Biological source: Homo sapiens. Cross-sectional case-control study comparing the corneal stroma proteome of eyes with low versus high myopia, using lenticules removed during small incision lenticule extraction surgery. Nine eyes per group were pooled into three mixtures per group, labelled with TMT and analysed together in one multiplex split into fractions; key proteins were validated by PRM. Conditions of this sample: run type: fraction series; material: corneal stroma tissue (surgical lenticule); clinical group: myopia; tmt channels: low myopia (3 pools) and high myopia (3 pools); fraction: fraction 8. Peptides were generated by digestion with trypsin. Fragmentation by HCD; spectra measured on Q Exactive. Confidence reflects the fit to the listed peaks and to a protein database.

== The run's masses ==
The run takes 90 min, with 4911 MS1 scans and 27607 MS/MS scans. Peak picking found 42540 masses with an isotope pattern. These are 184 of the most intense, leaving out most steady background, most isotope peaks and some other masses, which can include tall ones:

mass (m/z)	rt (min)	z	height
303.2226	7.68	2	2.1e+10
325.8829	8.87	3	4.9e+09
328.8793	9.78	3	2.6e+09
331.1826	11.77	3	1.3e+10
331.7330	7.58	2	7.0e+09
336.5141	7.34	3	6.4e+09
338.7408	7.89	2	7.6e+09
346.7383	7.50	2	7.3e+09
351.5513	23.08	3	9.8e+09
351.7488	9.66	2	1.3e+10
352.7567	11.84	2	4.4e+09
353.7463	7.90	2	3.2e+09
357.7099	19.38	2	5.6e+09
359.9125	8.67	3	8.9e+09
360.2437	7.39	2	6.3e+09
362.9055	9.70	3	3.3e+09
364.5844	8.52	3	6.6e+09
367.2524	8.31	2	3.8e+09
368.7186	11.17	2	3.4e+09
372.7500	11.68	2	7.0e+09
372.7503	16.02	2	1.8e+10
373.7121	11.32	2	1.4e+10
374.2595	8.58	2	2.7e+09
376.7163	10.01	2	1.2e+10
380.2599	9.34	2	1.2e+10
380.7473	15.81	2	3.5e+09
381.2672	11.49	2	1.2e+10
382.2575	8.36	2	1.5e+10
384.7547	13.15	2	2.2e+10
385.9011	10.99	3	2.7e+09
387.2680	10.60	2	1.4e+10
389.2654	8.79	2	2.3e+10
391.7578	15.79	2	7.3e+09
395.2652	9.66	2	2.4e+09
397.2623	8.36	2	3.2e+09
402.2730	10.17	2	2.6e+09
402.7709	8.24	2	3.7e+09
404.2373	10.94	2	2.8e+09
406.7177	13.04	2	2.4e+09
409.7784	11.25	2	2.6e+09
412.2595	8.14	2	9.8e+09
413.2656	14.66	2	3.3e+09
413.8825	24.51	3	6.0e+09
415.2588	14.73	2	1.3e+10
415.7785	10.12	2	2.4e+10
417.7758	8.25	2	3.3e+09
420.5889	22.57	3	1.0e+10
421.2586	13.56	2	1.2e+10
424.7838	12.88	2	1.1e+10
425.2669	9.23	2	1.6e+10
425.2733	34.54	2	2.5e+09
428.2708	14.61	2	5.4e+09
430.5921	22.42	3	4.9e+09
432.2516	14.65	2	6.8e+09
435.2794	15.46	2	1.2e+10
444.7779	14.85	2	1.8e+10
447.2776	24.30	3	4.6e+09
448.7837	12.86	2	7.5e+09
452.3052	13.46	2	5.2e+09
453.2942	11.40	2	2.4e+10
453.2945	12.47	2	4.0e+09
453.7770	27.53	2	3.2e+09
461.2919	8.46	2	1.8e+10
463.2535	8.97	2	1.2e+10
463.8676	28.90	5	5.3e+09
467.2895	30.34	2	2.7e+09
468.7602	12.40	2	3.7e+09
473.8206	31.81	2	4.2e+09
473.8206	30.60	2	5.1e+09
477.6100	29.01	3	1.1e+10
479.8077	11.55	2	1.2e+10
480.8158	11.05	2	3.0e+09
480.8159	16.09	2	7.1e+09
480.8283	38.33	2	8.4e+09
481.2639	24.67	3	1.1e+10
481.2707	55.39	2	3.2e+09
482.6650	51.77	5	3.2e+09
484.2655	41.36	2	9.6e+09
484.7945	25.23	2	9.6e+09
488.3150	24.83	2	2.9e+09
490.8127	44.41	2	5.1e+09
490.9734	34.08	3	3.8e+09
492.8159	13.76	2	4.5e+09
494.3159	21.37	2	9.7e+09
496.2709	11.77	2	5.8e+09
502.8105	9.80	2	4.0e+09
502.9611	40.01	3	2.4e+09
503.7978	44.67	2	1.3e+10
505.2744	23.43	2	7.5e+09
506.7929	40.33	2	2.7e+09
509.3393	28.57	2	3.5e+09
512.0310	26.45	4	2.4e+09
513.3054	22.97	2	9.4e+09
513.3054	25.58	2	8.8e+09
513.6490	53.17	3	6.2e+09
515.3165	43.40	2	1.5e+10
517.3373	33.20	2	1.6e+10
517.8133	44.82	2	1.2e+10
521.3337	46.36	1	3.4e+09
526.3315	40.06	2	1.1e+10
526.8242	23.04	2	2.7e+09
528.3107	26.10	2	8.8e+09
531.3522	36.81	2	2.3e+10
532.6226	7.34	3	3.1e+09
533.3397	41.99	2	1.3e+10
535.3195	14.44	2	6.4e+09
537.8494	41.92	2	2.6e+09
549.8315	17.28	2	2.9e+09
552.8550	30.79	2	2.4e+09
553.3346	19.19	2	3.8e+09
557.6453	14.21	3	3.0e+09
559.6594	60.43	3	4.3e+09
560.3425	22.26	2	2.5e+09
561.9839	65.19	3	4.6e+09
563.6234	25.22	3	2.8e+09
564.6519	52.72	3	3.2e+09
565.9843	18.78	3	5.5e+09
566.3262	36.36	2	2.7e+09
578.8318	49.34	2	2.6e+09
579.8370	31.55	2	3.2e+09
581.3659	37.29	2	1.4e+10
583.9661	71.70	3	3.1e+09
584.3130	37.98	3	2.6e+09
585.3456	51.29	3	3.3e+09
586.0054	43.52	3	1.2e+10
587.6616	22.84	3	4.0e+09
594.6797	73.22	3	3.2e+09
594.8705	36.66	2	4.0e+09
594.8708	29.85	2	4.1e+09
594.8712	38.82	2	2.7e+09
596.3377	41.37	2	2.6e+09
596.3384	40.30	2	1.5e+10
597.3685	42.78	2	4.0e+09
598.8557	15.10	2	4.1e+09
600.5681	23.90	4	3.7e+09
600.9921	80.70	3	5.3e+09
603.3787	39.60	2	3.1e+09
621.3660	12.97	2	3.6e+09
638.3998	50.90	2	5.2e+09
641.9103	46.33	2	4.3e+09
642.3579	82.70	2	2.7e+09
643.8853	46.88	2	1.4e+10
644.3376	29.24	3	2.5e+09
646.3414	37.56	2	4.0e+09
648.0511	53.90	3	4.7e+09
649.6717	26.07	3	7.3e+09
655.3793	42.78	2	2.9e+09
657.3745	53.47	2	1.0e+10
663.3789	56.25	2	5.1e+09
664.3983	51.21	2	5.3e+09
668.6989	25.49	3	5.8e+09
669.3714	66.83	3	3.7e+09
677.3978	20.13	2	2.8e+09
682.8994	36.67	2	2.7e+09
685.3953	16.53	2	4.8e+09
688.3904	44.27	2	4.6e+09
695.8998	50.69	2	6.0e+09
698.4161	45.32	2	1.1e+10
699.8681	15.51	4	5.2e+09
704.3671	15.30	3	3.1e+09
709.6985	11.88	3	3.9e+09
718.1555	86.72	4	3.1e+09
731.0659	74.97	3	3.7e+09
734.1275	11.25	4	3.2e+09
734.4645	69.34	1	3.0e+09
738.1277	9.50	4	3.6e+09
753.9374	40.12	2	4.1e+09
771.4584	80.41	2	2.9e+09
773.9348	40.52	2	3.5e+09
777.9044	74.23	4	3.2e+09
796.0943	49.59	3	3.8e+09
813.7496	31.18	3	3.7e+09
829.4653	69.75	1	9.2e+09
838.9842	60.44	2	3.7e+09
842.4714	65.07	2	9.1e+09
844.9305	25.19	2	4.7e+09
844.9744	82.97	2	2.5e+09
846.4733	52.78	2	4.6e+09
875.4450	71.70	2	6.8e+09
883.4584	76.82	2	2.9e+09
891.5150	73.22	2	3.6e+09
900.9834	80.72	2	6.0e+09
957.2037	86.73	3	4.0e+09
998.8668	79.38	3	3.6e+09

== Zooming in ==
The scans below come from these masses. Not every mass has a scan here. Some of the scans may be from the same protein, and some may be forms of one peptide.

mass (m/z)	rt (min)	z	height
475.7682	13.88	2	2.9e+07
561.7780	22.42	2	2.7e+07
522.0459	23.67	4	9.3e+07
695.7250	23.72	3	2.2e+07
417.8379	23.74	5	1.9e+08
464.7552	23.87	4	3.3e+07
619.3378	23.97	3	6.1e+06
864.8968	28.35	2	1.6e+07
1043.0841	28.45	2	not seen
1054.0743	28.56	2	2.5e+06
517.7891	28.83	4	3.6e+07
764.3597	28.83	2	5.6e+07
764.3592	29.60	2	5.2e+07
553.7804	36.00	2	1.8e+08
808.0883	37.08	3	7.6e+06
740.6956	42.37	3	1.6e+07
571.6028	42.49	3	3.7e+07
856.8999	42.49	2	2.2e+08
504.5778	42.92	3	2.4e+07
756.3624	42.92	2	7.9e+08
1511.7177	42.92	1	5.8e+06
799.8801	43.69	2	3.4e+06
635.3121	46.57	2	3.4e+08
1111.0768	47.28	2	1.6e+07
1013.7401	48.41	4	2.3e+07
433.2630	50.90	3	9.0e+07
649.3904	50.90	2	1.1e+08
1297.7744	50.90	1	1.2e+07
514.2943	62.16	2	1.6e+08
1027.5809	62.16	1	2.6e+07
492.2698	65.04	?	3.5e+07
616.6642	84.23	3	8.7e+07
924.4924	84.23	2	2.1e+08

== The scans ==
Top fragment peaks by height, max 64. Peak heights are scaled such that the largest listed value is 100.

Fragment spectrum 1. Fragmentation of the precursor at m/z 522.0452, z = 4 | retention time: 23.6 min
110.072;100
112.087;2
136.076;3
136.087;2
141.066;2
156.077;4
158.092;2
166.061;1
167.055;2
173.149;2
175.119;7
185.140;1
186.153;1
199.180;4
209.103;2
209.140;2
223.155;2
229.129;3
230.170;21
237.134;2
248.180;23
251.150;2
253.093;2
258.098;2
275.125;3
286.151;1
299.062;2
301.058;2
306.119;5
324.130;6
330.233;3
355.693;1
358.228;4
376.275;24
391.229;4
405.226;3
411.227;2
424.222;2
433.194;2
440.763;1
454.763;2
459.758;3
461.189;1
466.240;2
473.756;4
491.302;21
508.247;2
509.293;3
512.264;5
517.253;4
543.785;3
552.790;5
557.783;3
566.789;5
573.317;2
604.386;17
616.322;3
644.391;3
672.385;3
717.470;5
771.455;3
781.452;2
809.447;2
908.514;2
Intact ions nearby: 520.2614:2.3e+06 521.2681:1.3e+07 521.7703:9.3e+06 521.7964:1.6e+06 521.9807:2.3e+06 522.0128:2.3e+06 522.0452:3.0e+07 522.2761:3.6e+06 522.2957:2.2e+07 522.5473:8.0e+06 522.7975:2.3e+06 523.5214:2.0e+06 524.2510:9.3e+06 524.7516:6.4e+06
Interpretation: [+229.1629]-ADHHATNGVVHLIDK[+229.1629]
Confidence: 0.99
Peaks accounted for: immonium H (110.07); y1+ (376.28); whole tag (230.17); y2+ (491.30); y3+ (604.39); b9++ (566.79); y4+ (717.47); b8++ (517.25); b9-H2O++ (557.78); internal HH (275.13); b10++ (616.32); internal HL-CO (223.16); internal DH (253.09); internal HA (209.10); internal HL (251.15); internal VH-CO (209.14); b8-H2O++ (508.25); internal VH (237.13); internal DHHA (461.19)

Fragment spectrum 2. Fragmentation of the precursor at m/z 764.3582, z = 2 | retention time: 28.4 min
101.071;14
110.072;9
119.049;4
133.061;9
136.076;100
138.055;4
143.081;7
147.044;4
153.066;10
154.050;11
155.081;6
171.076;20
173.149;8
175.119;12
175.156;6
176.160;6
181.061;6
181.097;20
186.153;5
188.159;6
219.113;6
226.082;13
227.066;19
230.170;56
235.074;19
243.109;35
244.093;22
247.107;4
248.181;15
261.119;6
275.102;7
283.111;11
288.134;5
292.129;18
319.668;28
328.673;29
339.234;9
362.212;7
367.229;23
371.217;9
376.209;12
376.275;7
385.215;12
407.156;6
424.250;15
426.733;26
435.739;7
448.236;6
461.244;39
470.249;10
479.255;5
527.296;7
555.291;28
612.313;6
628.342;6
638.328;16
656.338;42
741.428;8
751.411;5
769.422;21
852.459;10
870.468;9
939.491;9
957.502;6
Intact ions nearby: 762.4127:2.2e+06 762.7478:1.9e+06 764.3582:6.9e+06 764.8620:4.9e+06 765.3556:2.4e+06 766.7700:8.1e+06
Interpretation: [+229.1629]-HGMTLTSM[+15.9949]YQN
Confidence: 0.99
Peaks accounted for: immonium Y (136.08); whole tag (230.17); b4+ (656.34); y2-H2O+ (243.11); b3+ (555.29); b6-H2O++ (426.73); b1+ (367.23); y2-NH3+ (244.09); b5+ (769.42); internal SM[+15.9949] (235.07); internal YQ (292.13); b4-H2O+ (638.33); b2+ (424.25); immonium Q (101.07); b5-H2O++ (376.21); b5++ (385.22); b6-H2O+ (852.46); b7-H2O++ (470.25); a1+ (339.23); b7-H2O+ (939.49); immonium H (110.07); y1+ (133.06); b6+ (870.47); a5+ (741.43); a3+ (527.30); b6++ (435.74); y2+ (261.12); a4+ (628.34); b7+ (957.50); y3-NH3+ (407.16); b5-H2O+ (751.41); b7++ (479.26)

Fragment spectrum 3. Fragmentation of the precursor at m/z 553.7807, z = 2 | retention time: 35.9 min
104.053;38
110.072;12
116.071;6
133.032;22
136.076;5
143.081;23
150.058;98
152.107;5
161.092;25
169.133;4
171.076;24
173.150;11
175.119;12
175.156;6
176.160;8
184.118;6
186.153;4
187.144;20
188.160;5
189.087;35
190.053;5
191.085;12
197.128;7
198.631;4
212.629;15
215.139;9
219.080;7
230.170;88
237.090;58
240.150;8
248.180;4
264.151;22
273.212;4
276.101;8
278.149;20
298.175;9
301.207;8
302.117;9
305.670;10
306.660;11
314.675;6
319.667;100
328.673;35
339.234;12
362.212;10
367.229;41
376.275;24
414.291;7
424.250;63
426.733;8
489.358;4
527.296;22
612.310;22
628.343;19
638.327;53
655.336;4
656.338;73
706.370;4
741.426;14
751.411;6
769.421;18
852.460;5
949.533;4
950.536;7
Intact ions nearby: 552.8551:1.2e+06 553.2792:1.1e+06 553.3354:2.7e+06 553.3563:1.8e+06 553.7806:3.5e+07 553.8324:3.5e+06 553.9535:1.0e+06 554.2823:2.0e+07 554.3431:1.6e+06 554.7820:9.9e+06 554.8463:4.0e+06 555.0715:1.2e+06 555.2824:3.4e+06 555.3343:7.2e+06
Against scan 2, the neutral mass is about 421.15 Da lighter. Shared peaks include that scan's b1+, b2+, b4+ and b5+.
Interpretation: [+229.1629]-HGMTLTSM
Confidence: 0.99
Peaks accounted for: b4-H2O++ (319.67); y1+ (150.06); whole tag (230.17); b4+ (656.34); b2+ (424.25); y2+ (237.09); b4-H2O+ (638.33); b1+ (367.23); immonium M (104.05); b4++ (328.67); internal TS (189.09); internal TS-CO (161.09); internal TS-H2O (171.08); a3+ (527.30); internal TL-CO (187.14); a4+ (628.34); b5+ (769.42); a5+ (741.43); immonium H (110.07); a1+ (339.23); internal TL (215.14); b6-H2O++ (426.73); internal TL-H2O (197.13); y2-H2O+ (219.08); b5-H2O+ (751.41); b6-H2O+ (852.46)

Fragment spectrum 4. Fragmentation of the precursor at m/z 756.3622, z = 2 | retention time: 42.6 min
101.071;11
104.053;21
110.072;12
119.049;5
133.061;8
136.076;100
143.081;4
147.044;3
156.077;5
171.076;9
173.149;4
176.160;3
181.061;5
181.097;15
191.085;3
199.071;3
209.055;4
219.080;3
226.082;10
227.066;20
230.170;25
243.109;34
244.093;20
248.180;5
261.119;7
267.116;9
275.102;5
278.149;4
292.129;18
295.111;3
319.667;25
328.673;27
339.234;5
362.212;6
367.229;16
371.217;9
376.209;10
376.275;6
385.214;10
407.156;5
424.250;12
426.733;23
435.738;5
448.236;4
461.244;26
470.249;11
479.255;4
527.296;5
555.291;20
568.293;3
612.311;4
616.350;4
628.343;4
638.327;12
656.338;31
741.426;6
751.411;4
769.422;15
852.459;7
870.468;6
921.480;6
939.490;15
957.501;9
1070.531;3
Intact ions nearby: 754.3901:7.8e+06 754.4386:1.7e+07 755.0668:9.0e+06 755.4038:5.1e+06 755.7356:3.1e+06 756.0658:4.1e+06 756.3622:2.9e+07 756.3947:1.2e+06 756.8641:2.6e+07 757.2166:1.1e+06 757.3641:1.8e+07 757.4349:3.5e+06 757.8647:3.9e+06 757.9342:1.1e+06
Relative to scan 2, this peptide measures about 15.99 Da lighter. The peaks in common include scan 2's b5+, b5++, b6+, b6++, b7+, b7++, y1+ and y2+.
Interpretation: [+229.1629]-HGMTLTSMYQN
Confidence: 0.99
Peaks accounted for: immonium Y (136.08); y2-H2O+ (243.11); b4+ (656.34); whole tag (230.17); b6-H2O++ (426.73); immonium M (104.05); b3+ (555.29); y2-NH3+ (244.09); internal YQ (292.13); b1+ (367.23); b7-H2O+ (939.49); b5+ (769.42); immonium H (110.07); b4-H2O+ (638.33); b2+ (424.25); immonium Q (101.07); b7-H2O++ (470.25); b5-H2O++ (376.21); b5++ (385.21); b7+ (957.50); internal MY-CO (267.12); y1+ (133.06); b6-H2O+ (852.46); y2+ (261.12); b6+ (870.47); a5+ (741.43); a3+ (527.30); y3-NH3+ (407.16); a1+ (339.23); b6++ (435.74); b5-H2O+ (751.41); a4+ (628.34); b7++ (479.26); b8-H2O+ (1070.53); internal SM (219.08); internal SM-CO (191.09); internal MY (295.11)

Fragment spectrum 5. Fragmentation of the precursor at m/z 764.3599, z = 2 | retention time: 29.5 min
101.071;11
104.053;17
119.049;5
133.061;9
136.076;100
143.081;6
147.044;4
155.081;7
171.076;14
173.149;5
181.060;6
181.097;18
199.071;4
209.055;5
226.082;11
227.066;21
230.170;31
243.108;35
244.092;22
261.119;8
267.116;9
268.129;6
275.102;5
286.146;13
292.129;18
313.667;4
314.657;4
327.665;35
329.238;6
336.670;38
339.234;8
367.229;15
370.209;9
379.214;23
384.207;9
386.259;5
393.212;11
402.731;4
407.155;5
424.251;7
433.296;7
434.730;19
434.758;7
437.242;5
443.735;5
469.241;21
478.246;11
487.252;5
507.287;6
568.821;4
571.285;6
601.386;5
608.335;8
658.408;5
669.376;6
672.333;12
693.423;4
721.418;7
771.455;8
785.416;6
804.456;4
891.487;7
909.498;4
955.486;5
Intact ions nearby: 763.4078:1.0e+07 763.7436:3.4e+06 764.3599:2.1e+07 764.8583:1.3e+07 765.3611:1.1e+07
Same precursor as scan 2. A modification may sit on another residue here, which would move the fragments between the two sites. Recurring here: scan 2's b1+, b2+, y1+ and y2+.
Interpretation: [+229.1629]-HGM[+15.9949]TLTSMYQN
Confidence: 0.99
Peaks accounted for: immonium Y (136.08); y2-H2O+ (243.11); whole tag (230.17); y2-NH3+ (244.09); b6-H2O++ (434.73); immonium M (104.05); b1+ (367.23); b4+ (672.33); immonium Q (101.07); b7-H2O++ (478.25); b5++ (393.21); y1+ (133.06); b5-H2O++ (384.21); b4-CH4SO+ (608.34); y2+ (261.12); a1+ (339.23); b5-CH4SO+ (721.42); b2+ (424.25); b3+ (571.29); b3-CH4SO+ (507.29); b5+ (785.42); y3-NH3+ (407.16); b7-H2O+ (955.49); b6++ (443.74); b7++ (487.25); b7-CH4SO+ (909.50)

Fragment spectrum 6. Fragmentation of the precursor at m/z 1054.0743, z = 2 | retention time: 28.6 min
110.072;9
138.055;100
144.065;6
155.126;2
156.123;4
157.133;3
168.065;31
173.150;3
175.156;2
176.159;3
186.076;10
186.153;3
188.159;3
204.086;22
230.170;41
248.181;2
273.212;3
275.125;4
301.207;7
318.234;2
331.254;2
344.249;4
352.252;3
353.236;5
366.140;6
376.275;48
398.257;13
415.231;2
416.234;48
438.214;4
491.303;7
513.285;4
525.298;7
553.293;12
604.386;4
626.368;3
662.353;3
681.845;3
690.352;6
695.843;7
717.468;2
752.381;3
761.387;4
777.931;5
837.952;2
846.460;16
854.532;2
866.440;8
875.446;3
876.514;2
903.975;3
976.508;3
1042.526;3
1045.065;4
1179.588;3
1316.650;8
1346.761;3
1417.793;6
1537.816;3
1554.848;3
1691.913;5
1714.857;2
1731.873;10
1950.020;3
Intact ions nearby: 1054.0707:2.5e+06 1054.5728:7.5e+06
Interpretation: none found

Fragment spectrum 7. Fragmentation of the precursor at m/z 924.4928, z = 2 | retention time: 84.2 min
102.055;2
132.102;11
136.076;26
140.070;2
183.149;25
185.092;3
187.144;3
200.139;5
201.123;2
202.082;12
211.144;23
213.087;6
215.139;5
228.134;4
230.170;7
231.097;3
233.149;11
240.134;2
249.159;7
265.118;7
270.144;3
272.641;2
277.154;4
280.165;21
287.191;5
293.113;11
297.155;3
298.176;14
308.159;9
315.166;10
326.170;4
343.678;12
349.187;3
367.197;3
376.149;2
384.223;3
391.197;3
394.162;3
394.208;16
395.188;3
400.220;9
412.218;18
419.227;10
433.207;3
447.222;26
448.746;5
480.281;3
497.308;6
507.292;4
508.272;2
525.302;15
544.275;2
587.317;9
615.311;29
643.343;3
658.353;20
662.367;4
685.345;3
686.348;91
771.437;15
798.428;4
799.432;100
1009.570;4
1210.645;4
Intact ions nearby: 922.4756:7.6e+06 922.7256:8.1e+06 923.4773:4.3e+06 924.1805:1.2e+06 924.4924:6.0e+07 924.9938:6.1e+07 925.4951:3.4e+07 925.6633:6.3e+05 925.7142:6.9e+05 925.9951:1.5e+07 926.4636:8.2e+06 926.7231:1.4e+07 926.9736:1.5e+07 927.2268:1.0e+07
Interpretation: [+229.1629]-GC[+57.0215]PAALPLSNLYETL
Confidence: 0.99
Peaks accounted for: b6+ (799.43); b5+ (686.35); b4+ (615.31); b2+ (447.22); immonium Y (136.08); internal LP-CO (183.15); internal LP (211.14); internal PLS-H2O (280.17); a5+ (658.35); internal PLSN (412.22); internal PLSNL (525.30); a6+ (771.44); internal PLS (298.18); internal SN (202.08); internal YE (293.11); y2+ (233.15); y1+ (132.10); internal LSN (315.17); a2+ (419.23); a4+ (587.32); internal LY-CO (249.16); internal YE-CO (265.12); whole tag (230.17); internal ET-H2O (213.09); y2-H2O+ (215.14); internal NL-CO (200.14); b1+ (287.19); b8+ (1009.57); internal LY (277.15); b10+ (1210.65); internal NL (228.13); internal ET (231.10); internal YET (394.16); internal NLY (391.20); internal LSN-H2O (297.16); internal YET-H2O (376.15); b3+ (544.28); immonium E (102.06); internal PAA (240.13); internal LS (201.12)

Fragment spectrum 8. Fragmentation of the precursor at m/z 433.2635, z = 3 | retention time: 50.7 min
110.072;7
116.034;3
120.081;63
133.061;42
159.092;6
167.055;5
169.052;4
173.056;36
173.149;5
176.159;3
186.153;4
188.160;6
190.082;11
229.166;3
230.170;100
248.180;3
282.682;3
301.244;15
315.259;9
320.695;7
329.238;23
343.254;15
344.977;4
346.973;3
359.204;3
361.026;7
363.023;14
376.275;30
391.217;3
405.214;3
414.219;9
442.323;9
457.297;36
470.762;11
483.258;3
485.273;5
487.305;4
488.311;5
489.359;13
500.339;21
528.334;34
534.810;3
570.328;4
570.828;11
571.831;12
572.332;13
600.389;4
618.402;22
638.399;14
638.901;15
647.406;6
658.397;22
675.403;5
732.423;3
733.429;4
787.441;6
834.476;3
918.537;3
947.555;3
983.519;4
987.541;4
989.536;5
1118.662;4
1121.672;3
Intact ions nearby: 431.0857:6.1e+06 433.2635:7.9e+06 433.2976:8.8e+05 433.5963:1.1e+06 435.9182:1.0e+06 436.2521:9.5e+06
Interpretation: [+229.1629]-VLTDELK[+229.1629], carrying a sodium ion in place of a proton (+21.982 Da) at an undetermined site
Confidence: 0.90
Peaks accounted for: whole tag (230.17); y1+ (376.28); b1+ (329.24); b4+ (658.40); a1+ (301.24); y2+ (489.36); b2+ (442.32); y3++ (320.70); y6++ (485.27)

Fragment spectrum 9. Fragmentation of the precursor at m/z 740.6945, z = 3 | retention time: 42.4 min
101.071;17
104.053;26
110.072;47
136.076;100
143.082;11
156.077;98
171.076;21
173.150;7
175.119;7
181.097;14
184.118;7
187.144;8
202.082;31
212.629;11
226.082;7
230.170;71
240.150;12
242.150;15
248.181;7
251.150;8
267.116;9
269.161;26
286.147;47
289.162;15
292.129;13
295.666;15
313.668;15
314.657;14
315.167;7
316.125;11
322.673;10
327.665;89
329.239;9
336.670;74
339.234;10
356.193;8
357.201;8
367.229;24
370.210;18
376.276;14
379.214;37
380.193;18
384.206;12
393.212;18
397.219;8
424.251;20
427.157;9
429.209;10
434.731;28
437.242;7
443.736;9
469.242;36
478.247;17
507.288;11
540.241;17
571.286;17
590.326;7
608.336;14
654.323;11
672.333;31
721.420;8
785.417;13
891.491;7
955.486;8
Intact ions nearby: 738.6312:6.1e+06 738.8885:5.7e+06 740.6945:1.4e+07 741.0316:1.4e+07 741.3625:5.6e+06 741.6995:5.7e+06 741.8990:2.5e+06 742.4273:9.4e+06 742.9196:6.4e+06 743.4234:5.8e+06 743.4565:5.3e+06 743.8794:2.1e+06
Compared with scan 5, the neutral mass is about 692.36 Da heavier. The peaks in common include scan 5's b1+, b2+, b3+, b4+, b5+, b5++ and b6++.
Interpretation: [+229.1629]-HGM[+15.9949]TLTSMYQNSNIQIH
Confidence: 0.99
Peaks accounted for: immonium Y (136.08); y1+ (156.08); b4-H2O++ (327.67); b4++ (336.67); whole tag (230.17); immonium H (110.07); b3++ (286.15); b4+ (672.33); internal NS (202.08); b6-H2O++ (434.73); y2+ (269.16); immonium M (104.05); b1+ (367.23); b2+ (424.25); y3-NH3+ (380.19); b5++ (393.21); immonium Q (101.07); b7-H2O++ (478.25); b3+ (571.29); internal IQ (242.15); b4-CH4SO+ (608.34); internal YQ (292.13); b5+ (785.42); b5-H2O++ (384.21); b2++ (212.63); b3-CH4SO+ (507.29); internal NSN (316.13); b4-H2O+ (654.32); internal NSNI (429.21); a1+ (339.23); b6++ (443.74); y3+ (397.22); y2-H2O+ (251.15); b7-H2O+ (955.49); y6++ (356.19); b5-CH4SO+ (721.42); b1++ (184.12); internal SNI (315.17)

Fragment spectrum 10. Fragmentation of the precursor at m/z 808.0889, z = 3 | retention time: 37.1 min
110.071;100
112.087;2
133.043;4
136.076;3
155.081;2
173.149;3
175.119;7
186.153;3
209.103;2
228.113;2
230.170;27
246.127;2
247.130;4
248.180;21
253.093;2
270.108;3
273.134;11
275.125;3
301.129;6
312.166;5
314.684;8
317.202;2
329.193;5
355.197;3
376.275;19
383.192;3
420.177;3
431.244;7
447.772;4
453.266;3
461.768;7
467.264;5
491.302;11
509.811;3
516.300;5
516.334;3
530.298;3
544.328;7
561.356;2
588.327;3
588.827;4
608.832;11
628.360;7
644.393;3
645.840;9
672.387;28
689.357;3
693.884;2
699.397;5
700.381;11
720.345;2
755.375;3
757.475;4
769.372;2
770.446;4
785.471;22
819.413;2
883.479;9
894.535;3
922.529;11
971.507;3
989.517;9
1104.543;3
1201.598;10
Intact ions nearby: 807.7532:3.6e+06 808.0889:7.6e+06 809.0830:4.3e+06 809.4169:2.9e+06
Interpretation: [+229.1629]-SNIQIHHYPNGIVTVNC[+57.0215]AR
Confidence: 0.99
Peaks accounted for: immonium H (110.07); b4+ (672.39); whole tag (230.17); b5+ (785.47); internal HY-CO (273.13); b6+ (922.53); y9+ (989.52); b3+ (544.33); y1+ (175.12); b6++ (461.77); b2+ (431.24); internal HY (301.13); a5+ (757.48); immonium C(cam) (133.04); internal HH-CO (247.13); a6+ (894.54); b7++ (530.30); immonium Y (136.08); a3+ (516.33); internal HH (275.13); y9-H2O+ (971.51); a4+ (644.39); y6+ (720.35); y7+ (819.41); immonium R-NH3 (112.09); b1+ (317.20)

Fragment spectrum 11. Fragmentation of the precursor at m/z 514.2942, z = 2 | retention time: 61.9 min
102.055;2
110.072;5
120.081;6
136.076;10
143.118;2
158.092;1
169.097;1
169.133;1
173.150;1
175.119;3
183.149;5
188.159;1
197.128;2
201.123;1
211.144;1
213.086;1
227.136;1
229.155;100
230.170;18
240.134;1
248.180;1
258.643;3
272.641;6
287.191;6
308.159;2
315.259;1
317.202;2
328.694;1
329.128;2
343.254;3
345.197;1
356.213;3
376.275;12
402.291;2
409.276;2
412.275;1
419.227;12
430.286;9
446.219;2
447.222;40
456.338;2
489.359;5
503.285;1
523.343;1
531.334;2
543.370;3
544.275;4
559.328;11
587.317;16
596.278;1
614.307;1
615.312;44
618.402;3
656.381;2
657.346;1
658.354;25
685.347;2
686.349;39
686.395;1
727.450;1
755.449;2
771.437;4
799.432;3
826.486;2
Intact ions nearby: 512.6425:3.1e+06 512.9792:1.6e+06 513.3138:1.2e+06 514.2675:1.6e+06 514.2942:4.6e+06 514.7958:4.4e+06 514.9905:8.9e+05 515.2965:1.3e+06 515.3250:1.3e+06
Relative to scan 7, the neutral mass is about 820.40 Da lighter. Recurring here: scan 7's b1+, b2+, b3+, b4+, b5+ and b6+.
Interpretation: [+229.1629]-GC[+57.0215]PAALPL
Confidence: 0.98
Peaks accounted for: y2+ (229.16); b4+ (615.31); b2+ (447.22); b5+ (686.35); a5+ (658.35); whole tag (230.17); a4+ (587.32); a2+ (419.23); b1+ (287.19); a6+ (771.44); b3+ (544.28); b6+ (799.43); internal C[+57.0215]PA (329.13); internal PA (169.10); internal PAA (240.13); y2-H2O+ (211.14)

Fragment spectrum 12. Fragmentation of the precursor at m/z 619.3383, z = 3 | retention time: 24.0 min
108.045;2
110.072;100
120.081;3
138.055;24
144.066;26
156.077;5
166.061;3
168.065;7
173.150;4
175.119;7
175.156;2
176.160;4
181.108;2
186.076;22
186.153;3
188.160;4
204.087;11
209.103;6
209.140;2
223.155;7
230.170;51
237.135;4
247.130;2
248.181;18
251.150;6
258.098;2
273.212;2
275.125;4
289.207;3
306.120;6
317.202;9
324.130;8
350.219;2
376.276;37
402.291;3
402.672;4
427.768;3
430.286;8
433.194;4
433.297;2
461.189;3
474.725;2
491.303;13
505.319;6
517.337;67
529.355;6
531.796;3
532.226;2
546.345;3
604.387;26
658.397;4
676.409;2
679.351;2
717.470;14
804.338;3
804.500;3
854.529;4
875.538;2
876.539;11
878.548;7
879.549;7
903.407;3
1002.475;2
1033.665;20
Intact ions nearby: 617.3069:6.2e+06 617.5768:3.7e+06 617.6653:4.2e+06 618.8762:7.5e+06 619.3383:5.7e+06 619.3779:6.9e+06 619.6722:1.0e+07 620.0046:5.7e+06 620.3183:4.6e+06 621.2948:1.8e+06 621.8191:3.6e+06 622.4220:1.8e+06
Relative to scan 1, this peptide measures about 229.16 Da lighter. Recurring here: scan 1's y1+, y2+, y3+ and y4+. Moved by the same mass, divided by the ion's charge: that scan's b8++ to 402.67.
Interpretation: ADHHATNGVVHLIDK[+229.1629]
Confidence: 0.99
Peaks accounted for: immonium H (110.07); whole tag (230.17); y1+ (376.28); y3+ (604.39); y4+ (717.47); y2+ (491.30); b3+ (324.13); b3-H2O+ (306.12); y5+ (854.53); a4+ (433.19); b8++ (402.67); b9+ (903.41); b4+ (461.19); y8-H2O++ (546.35); b8+ (804.34); y5++ (427.77); b5+ (532.23); b10+ (1002.48); internal VHL (350.22)

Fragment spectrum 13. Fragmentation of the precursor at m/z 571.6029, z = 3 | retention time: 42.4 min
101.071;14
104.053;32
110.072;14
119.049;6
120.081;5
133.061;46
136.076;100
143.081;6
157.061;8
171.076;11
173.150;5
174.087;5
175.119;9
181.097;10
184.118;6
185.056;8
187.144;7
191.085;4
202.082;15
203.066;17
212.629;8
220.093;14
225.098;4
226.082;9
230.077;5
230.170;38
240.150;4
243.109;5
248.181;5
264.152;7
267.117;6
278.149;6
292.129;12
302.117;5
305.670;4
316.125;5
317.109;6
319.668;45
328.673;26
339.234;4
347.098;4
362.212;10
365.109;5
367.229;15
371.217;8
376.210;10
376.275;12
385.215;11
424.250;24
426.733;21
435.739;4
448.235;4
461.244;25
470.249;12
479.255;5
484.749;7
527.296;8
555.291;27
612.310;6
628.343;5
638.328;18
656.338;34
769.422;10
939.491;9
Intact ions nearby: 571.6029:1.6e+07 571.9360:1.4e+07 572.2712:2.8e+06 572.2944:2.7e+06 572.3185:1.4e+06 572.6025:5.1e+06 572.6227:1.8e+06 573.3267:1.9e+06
Relative to scan 4, the neutral mass is about 201.08 Da heavier. The peaks in common include that scan's b2+, b3+, b4+, b5+, b5++, b6++, b7++ and y1+.
Interpretation: [+229.1629]-HGMTLTSMYQNSN
Confidence: 0.99
Peaks accounted for: immonium Y (136.08); y1+ (133.06); b4-H2O++ (319.67); whole tag (230.17); b4+ (656.34); immonium M (104.05); b3+ (555.29); b4++ (328.67); b2+ (424.25); b6-H2O++ (426.73); b4-H2O+ (638.33); y2-NH3+ (203.07); b1+ (367.23); y2-H2O+ (202.08); y2+ (220.09); immonium Q (101.07); immonium H (110.07); b7-H2O++ (470.25); internal YQ (292.13); b5++ (385.22); b5+ (769.42); b5-H2O++ (376.21); b7-H2O+ (939.49); b2++ (212.63); a3+ (527.30); b3++ (278.15); y3-NH3+ (317.11); b1++ (184.12); y3-H2O+ (316.13); b7++ (479.26); a4+ (628.34); internal QN (243.11); b6++ (435.74); a1+ (339.23)

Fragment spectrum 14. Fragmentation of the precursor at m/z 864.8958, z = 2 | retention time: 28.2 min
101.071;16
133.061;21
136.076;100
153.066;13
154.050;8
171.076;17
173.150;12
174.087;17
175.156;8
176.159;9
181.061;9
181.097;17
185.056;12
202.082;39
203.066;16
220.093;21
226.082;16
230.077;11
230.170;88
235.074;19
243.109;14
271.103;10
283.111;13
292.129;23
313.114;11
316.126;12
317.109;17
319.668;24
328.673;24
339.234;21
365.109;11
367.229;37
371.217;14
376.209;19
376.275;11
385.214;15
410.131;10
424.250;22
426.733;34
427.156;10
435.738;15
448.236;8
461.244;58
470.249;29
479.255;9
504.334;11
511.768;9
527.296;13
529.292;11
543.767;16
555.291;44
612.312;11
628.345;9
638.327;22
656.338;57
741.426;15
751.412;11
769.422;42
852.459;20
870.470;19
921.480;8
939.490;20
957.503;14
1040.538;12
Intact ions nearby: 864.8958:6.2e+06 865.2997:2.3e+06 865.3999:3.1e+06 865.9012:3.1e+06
Against scan 13, the neutral mass is about 15.99 Da heavier. Shared peaks include scan 13's b2+, b3+, b4+, b5+, b6++, b7++, y1+ and y2+.
Interpretation: [+229.1629]-HGMTLTSM[+15.9949]YQNSN
Confidence: 0.99
Peaks accounted for: immonium Y (136.08); whole tag (230.17); b4+ (656.34); b3+ (555.29); b5+ (769.42); y2-H2O+ (202.08); b1+ (367.23); b6-H2O++ (426.73); b7-H2O++ (470.25); internal YQ (292.13); b2+ (424.25); b4-H2O+ (638.33); y2+ (220.09); y1+ (133.06); a1+ (339.23); b6-H2O+ (852.46); b7-H2O+ (939.49); internal SM[+15.9949] (235.07); b6+ (870.47); y3-NH3+ (317.11); immonium Q (101.07); y2-NH3+ (203.07); b8-H2O++ (543.77); a5+ (741.43); b6++ (435.74); internal QN (243.11); b7+ (957.50); a3+ (527.30); y3-H2O+ (316.13); b8-CH4SO+ (1040.54); b5-H2O+ (751.41); a4+ (628.35); b7++ (479.26)

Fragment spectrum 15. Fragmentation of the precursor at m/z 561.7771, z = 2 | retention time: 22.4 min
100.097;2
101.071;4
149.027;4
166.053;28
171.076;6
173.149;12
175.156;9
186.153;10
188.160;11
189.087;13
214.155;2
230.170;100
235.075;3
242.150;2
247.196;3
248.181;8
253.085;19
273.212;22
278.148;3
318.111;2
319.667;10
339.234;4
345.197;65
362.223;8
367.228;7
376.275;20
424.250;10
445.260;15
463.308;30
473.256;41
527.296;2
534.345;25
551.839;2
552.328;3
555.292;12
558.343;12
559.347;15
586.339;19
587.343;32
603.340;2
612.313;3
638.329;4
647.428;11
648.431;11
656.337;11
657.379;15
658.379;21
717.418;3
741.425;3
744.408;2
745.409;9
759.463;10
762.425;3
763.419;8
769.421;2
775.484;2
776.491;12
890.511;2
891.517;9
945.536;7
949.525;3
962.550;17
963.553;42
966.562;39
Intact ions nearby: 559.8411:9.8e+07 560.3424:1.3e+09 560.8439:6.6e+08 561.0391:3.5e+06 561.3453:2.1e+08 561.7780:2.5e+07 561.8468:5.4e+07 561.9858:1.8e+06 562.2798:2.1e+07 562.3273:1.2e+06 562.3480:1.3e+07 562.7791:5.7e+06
Against scan 3, this peptide measures about 15.99 Da heavier. Recurring here: scan 3's b1+, b2+, b4+ and b5+. Moved by the same mass: scan 3's y1+ to 166.05, y2+ to 253.09.
Interpretation: [+229.1629]-HGMTLTSM[+15.9949]
Confidence: 0.90
Peaks accounted for: whole tag (230.17); y1+ (166.05); y2+ (253.09); y2-CH4SO+ (189.09); b3+ (555.29); b4+ (656.34); b2+ (424.25); b4-H2O++ (319.67); b1+ (367.23); b4-H2O+ (638.33); a1+ (339.23); a5+ (741.43); y2-H2O+ (235.08); b5+ (769.42); a3+ (527.30)

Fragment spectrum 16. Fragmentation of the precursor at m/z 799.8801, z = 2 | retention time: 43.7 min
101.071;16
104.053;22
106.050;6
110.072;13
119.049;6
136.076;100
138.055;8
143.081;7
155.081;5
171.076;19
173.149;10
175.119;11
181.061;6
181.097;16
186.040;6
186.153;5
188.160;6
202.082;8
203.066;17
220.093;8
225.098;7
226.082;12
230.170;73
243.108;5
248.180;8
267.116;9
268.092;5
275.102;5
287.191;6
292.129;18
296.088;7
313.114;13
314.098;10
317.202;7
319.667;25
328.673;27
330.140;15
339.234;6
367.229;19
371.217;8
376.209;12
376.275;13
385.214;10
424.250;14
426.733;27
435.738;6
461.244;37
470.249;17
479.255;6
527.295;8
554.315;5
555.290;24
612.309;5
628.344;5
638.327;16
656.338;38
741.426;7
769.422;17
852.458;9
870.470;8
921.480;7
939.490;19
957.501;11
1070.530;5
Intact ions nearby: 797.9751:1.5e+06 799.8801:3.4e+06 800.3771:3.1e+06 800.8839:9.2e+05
Against scan 4, this peptide measures about 87.04 Da heavier. Recurring here: scan 4's b2+, b3+, b4+, b5+, b6+, b6++, b7+ and b7++. Shifted by that mass: scan 4's y1+ to 220.09 (y2+ here).
Interpretation: [+229.1629]-HGMTLTSMYQNS
Confidence: 0.99
Peaks accounted for: immonium Y (136.08); whole tag (230.17); b4+ (656.34); b6-H2O++ (426.73); b3+ (555.29); immonium M (104.05); b1+ (367.23); b7-H2O+ (939.49); internal YQ (292.13); b5+ (769.42); y2-NH3+ (203.07); b7-H2O++ (470.25); b4-H2O+ (638.33); immonium Q (101.07); y3-H2O+ (330.14); b2+ (424.25); immonium H (110.07); b7+ (957.50); b6-H2O+ (852.46); y2-H2O+ (202.08); a3+ (527.30); b6+ (870.47); y2+ (220.09); a5+ (741.43); a1+ (339.23); y1+ (106.05); b6++ (435.74); b7++ (479.26); internal QN (243.11); b8-H2O+ (1070.53); a4+ (628.34)

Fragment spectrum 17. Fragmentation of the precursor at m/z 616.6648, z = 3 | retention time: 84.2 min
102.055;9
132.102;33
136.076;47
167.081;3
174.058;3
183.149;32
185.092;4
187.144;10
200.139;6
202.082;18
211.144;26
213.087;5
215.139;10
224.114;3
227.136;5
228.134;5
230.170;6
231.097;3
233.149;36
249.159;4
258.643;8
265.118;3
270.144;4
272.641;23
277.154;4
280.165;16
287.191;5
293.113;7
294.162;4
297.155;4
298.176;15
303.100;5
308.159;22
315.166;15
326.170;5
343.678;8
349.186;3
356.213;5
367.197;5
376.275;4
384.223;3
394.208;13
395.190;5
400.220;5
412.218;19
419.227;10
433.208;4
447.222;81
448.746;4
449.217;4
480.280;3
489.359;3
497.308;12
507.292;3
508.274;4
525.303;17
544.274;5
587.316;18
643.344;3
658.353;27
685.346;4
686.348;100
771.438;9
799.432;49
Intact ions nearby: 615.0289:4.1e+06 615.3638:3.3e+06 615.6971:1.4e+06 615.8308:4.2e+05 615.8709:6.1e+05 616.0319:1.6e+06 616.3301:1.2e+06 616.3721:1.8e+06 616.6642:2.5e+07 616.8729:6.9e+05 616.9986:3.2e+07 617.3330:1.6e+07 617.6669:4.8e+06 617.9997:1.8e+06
The same neutral mass as scan 7, in a different charge state and at about the same time. Recurring here: scan 7's b1+, b2+, b3+, b5+, b6+, y1+ and y2+.
Interpretation: [+229.1629]-GC[+57.0215]PAALPLSNLYETL
Confidence: 0.99
Peaks accounted for: b5+ (686.35); b2+ (447.22); b6+ (799.43); immonium Y (136.08); y2+ (233.15); y1+ (132.10); internal LP-CO (183.15); a5+ (658.35); internal LP (211.14); internal PLSN (412.22); internal SN (202.08); internal PLSNL (525.30); internal PLS-H2O (280.17); internal LSN (315.17); internal PLS (298.18); a2+ (419.23); y2-H2O+ (215.14); a6+ (771.44); immonium E (102.06); internal YE (293.11); whole tag (230.17); internal NL-CO (200.14); b1+ (287.19); b3+ (544.27); internal ET-H2O (213.09); internal NL (228.13); internal LY-CO (249.16); internal LSN-H2O (297.16); internal LY (277.15); internal YE-CO (265.12); internal ET (231.10)

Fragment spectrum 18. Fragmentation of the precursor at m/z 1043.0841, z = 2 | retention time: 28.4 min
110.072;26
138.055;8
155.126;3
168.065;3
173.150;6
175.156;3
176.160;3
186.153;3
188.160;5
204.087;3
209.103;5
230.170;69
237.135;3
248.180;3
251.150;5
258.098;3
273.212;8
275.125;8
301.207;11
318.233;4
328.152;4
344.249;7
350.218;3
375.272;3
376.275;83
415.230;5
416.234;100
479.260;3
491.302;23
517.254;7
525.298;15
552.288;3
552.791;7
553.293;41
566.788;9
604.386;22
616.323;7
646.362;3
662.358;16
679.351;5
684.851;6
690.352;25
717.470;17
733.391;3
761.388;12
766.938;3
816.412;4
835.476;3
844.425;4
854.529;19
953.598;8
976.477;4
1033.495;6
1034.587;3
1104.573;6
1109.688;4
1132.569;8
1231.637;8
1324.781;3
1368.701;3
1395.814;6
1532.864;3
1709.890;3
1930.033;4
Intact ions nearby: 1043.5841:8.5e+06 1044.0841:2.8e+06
Same neutral mass as scan 1, in a different charge state, but 5 min later. The peaks in common include scan 1's b8++, b9++, b10++, y1+, y2+, y3+ and y4+.
Interpretation: [+229.1629]-ADHHATNGVVHLIDK[+229.1629]
Confidence: 0.99
Peaks accounted for: b2+ (416.23); y1+ (376.28); whole tag (230.17); b3+ (553.29); immonium H (110.07); b4+ (690.35); y2+ (491.30); y3+ (604.39); y5+ (854.53); y4+ (717.47); a4+ (662.36); a3+ (525.30); b5+ (761.39); b1+ (301.21); b9++ (566.79); y6+ (953.60); internal HH (275.13); b10+ (1231.64); b9+ (1132.57); a1+ (273.21); b8++ (517.25); b10++ (616.32); b11++ (684.85); y11+ (1395.81); b8+ (1033.50); a9+ (1104.57); internal HA (209.10); internal HL (251.15); b7+ (976.48); y8+ (1109.69); b6-H2O+ (844.43); y10+ (1324.78); b14+ (1709.89); b11+ (1368.70); a5+ (733.39); internal VHL (350.22); internal VH (237.14); y12++ (766.94); internal HLID (479.26); y13++ (835.48); y12+ (1532.86)

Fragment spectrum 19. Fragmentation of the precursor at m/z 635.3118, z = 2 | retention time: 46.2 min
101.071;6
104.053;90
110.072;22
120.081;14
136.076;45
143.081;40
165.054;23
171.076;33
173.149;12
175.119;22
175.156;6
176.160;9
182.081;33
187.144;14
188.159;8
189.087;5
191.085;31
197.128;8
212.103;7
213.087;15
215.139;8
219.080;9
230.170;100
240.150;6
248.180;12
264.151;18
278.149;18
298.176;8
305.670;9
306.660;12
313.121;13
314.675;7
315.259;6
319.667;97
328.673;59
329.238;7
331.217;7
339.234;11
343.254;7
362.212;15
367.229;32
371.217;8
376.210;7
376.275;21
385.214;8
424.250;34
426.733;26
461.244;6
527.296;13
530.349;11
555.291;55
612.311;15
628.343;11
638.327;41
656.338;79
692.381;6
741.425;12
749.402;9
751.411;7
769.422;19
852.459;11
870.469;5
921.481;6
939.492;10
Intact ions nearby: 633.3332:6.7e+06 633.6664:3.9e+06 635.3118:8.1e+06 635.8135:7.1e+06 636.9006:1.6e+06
Compared with scan 3, the neutral mass is about 163.06 Da heavier. The peaks in common include scan 3's b1+, b2+, b4+, b4++ and b5+. Moved by the same mass: that scan's y1+ to 313.12 (y2+ here).
Interpretation: [+229.1629]-HGMTLTSMY
Confidence: 0.99
Peaks accounted for: whole tag (230.17); b4-H2O++ (319.67); immonium M (104.05); b4+ (656.34); b4++ (328.67); b3+ (555.29); immonium Y (136.08); b4-H2O+ (638.33); b2+ (424.25); internal TS-H2O (171.08); y1+ (182.08); b1+ (367.23); internal SM-CO (191.09); b6-H2O++ (426.73); immonium H (110.07); b5+ (769.42); internal TL-CO (187.14); y2+ (313.12); a3+ (527.30); a5+ (741.43); a4+ (628.34); b6-H2O+ (852.46); a1+ (339.23); b7-H2O+ (939.49); internal SM (219.08); internal TL-H2O (197.13); internal TL (215.14); b5++ (385.21); b5-H2O++ (376.21); b5-H2O+ (751.41); internal TS (189.09); b6+ (870.47)

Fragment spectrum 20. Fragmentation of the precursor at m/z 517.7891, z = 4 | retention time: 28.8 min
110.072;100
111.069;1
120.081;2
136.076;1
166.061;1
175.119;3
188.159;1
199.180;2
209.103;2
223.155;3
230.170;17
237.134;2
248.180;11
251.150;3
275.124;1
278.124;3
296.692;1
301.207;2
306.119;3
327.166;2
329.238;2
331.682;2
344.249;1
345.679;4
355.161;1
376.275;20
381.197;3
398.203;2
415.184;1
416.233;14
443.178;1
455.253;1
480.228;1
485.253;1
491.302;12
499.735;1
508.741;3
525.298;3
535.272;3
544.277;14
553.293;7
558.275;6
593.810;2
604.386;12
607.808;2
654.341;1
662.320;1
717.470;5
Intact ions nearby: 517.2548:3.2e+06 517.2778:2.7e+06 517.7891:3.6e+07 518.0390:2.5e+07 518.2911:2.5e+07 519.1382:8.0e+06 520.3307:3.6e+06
Against scan 1, this peptide measures about 17.02 Da lighter. The peaks in common include scan 1's y1+, y2+, y3+ and y4+. Moved by the same mass, divided by the ion's charge: that scan's b8++ to 508.74, b9++ to 558.28, b10++ to 607.81.
Interpretation: [+229.1629]-ADHHATN[-17.0265]GVVHLIDK[+229.1629]
Confidence: 0.70
Peaks accounted for: immonium H (110.07); y1+ (376.28); whole tag (230.17); b2+ (416.23); y3+ (604.39); y2+ (491.30); b3+ (553.29); b9++ (558.28); y4+ (717.47); b4++ (345.68); internal HL-CO (223.16); b8++ (508.74); internal HL (251.15); b5++ (381.20); a3+ (525.30); internal HA (209.10); b10++ (607.81); b1+ (301.21); internal VH (237.13); internal HH (275.12); b7++ (480.23); internal TN[-17.0265]GV (355.16); b8-H2O++ (499.74)

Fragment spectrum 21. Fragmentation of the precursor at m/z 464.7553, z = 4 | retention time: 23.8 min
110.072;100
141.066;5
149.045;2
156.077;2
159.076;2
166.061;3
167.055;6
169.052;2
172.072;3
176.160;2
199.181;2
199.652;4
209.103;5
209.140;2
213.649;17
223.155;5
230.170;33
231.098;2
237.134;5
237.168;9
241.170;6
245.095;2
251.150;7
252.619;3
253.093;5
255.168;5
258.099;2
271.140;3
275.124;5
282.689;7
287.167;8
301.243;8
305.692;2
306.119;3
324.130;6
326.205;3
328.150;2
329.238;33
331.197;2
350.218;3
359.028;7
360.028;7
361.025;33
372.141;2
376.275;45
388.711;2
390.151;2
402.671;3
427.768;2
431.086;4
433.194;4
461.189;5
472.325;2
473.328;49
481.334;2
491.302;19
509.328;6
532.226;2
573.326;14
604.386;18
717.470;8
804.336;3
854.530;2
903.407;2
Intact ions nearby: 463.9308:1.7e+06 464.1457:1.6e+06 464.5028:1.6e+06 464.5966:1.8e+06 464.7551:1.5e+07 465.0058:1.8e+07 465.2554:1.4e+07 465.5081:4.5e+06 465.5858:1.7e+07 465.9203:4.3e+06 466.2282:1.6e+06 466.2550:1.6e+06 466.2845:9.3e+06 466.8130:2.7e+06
The same neutral mass as scan 12, at another charge and at about the same time. The peaks in common include scan 12's b8++, b9+, y1+, y2+, y3+, y4+, y5+ and y5++.
Interpretation: ADHHATNGVVHLIDK[+229.1629]
Confidence: 0.99
Peaks accounted for: immonium H (110.07); y1+ (376.28); whole tag (230.17); y2+ (491.30); y3+ (604.39); y4+ (717.47); b3+ (324.13); b4+ (461.19); a4+ (433.19); internal NGV (271.14); b8++ (402.67); internal VHL (350.22); b3-H2O+ (306.12); b8+ (804.34); a2+ (159.08); y5++ (427.77); b5+ (532.23); y5+ (854.53); internal DHH (390.15); b9+ (903.41); b4++ (231.10)

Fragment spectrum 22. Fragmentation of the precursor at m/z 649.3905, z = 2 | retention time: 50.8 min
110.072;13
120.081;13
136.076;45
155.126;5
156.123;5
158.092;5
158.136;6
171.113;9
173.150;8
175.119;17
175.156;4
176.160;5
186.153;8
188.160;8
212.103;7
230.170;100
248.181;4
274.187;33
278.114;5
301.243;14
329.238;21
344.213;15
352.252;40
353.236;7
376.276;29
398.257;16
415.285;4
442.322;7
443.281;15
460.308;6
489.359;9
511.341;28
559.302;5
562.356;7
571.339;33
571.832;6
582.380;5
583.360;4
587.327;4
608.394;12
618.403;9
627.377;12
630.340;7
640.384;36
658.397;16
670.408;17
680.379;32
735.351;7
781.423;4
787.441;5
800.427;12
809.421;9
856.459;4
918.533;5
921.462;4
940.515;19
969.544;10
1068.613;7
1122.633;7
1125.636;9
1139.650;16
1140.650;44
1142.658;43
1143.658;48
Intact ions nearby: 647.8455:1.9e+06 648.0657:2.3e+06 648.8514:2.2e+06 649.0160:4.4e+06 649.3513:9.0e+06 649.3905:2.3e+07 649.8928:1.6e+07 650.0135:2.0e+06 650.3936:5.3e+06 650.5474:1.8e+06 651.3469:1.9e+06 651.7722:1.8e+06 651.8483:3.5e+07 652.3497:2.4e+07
The same neutral mass as scan 8, at another charge and at about the same time. The peaks in common include scan 8's b1+, b2+, b4+, y1+ and y2+.
Interpretation: [+229.1629]-VLTDELK[+229.1629], carrying a sodium ion in place of a proton (+21.982 Da) at an undetermined site
Confidence: 0.90
Peaks accounted for: whole tag (230.17); y3+ (640.38); y1+ (376.28); b1+ (329.24); b4+ (658.40); a1+ (301.24); y6+ (969.54); b5+ (809.42); y2+ (489.36); b2+ (442.32); y5+ (856.46); a5+ (781.42)

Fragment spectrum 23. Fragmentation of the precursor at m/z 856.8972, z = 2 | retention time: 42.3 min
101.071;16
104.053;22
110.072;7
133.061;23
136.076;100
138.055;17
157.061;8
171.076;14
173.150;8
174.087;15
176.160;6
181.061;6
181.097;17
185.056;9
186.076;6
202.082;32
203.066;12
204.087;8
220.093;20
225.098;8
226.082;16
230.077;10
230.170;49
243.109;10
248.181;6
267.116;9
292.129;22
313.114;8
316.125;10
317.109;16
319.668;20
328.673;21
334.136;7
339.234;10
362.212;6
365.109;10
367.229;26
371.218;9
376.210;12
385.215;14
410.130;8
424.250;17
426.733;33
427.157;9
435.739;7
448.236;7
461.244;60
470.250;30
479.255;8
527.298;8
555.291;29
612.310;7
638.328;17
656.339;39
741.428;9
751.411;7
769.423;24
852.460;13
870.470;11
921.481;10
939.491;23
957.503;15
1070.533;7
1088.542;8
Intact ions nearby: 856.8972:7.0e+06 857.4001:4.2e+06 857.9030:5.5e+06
The same neutral mass as scan 13, in a different charge state and at about the same time. Recurring here: that scan's b2+, b3+, b4+, b5+, b6++, b7++, y1+ and y2+.
Interpretation: [+229.1629]-HGMTLTSMYQNSN
Confidence: 0.99
Peaks accounted for: immonium Y (136.08); whole tag (230.17); b4+ (656.34); b6-H2O++ (426.73); y2-H2O+ (202.08); b7-H2O++ (470.25); b3+ (555.29); b1+ (367.23); b5+ (769.42); b7-H2O+ (939.49); y1+ (133.06); immonium M (104.05); internal YQ (292.13); y2+ (220.09); b4-H2O+ (638.33); b2+ (424.25); immonium Q (101.07); y3-NH3+ (317.11); b7+ (957.50); b6-H2O+ (852.46); y2-NH3+ (203.07); b6+ (870.47); y3-H2O+ (316.13); a1+ (339.23); internal QN (243.11); a5+ (741.43); b8+ (1088.54); b7++ (479.26); a3+ (527.30); b8-H2O+ (1070.53); b5-H2O+ (751.41); b6++ (435.74); y3+ (334.14); immonium H (110.07)

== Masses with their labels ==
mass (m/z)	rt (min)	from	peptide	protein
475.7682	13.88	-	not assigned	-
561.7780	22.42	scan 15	[+229.1629]-HGMTLTSM[+15.9949]	TGFBI
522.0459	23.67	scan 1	[+229.1629]-ADHHATNGVVHLIDK[+229.1629]	TGFBI
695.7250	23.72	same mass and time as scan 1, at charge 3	[+229.1629]-ADHHATNGVVHLIDK[+229.1629]	TGFBI
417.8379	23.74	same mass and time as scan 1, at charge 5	[+229.1629]-ADHHATNGVVHLIDK[+229.1629]	TGFBI
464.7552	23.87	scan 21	ADHHATNGVVHLIDK[+229.1629]	TGFBI
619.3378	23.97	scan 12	ADHHATNGVVHLIDK[+229.1629]	TGFBI
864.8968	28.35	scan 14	[+229.1629]-HGMTLTSM[+15.9949]YQNSN	TGFBI
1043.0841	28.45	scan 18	[+229.1629]-ADHHATNGVVHLIDK[+229.1629]	TGFBI
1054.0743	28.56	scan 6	not assigned	-
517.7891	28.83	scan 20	[+229.1629]-ADHHATN[-17.0265]GVVHLIDK[+229.1629] (uncertain)	TGFBI, if the peptide is right
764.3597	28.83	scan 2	[+229.1629]-HGMTLTSM[+15.9949]YQN	TGFBI
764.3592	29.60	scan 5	[+229.1629]-HGM[+15.9949]TLTSMYQN	TGFBI
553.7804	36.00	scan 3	[+229.1629]-HGMTLTSM	TGFBI
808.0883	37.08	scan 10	[+229.1629]-SNIQIHHYPNGIVTVNC[+57.0215]AR	TGFBI
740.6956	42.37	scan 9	[+229.1629]-HGM[+15.9949]TLTSMYQNSNIQIH	TGFBI
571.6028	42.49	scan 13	[+229.1629]-HGMTLTSMYQNSN	TGFBI
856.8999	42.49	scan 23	[+229.1629]-HGMTLTSMYQNSN	TGFBI
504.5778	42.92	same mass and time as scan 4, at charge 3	[+229.1629]-HGMTLTSMYQN	TGFBI
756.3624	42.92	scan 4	[+229.1629]-HGMTLTSMYQN	TGFBI
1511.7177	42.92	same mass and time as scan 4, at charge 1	[+229.1629]-HGMTLTSMYQN	TGFBI
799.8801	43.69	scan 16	[+229.1629]-HGMTLTSMYQNS	TGFBI
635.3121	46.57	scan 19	[+229.1629]-HGMTLTSMY	TGFBI
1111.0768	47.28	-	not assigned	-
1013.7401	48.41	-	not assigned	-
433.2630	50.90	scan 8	[+229.1629]-VLTDELK[+229.1629] with a sodium ion in place of a proton (+21.982 Da); the site is not settled	TGFBI
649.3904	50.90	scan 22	[+229.1629]-VLTDELK[+229.1629] + a sodium ion in place of a proton (+21.982 Da) (site open)	TGFBI
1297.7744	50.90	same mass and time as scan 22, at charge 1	[+229.1629]-VLTDELK[+229.1629] with a sodium ion in place of a proton (+21.982 Da); the site is not settled	TGFBI
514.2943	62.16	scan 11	[+229.1629]-GC[+57.0215]PAALPL	TGFBI
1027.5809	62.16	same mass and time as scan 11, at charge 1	[+229.1629]-GC[+57.0215]PAALPL	TGFBI
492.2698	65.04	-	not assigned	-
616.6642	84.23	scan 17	[+229.1629]-GC[+57.0215]PAALPLSNLYETL	TGFBI
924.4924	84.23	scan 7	[+229.1629]-GC[+57.0215]PAALPLSNLYETL	TGFBI

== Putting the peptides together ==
- Scans 1, 2, 3, 4, 5, 7, 8, 9, 10, 11, 12, 13, 14, 15, 16, 17, 18, 19, 21, 22 and 23: 11 peptides of Transforming growth factor-beta-induced protein ig-h3 (TGFBI, Q15582). These scans cover residues 96-110, 180-216 and 220-234 of its 683 residues. Scan 20 may belong here too.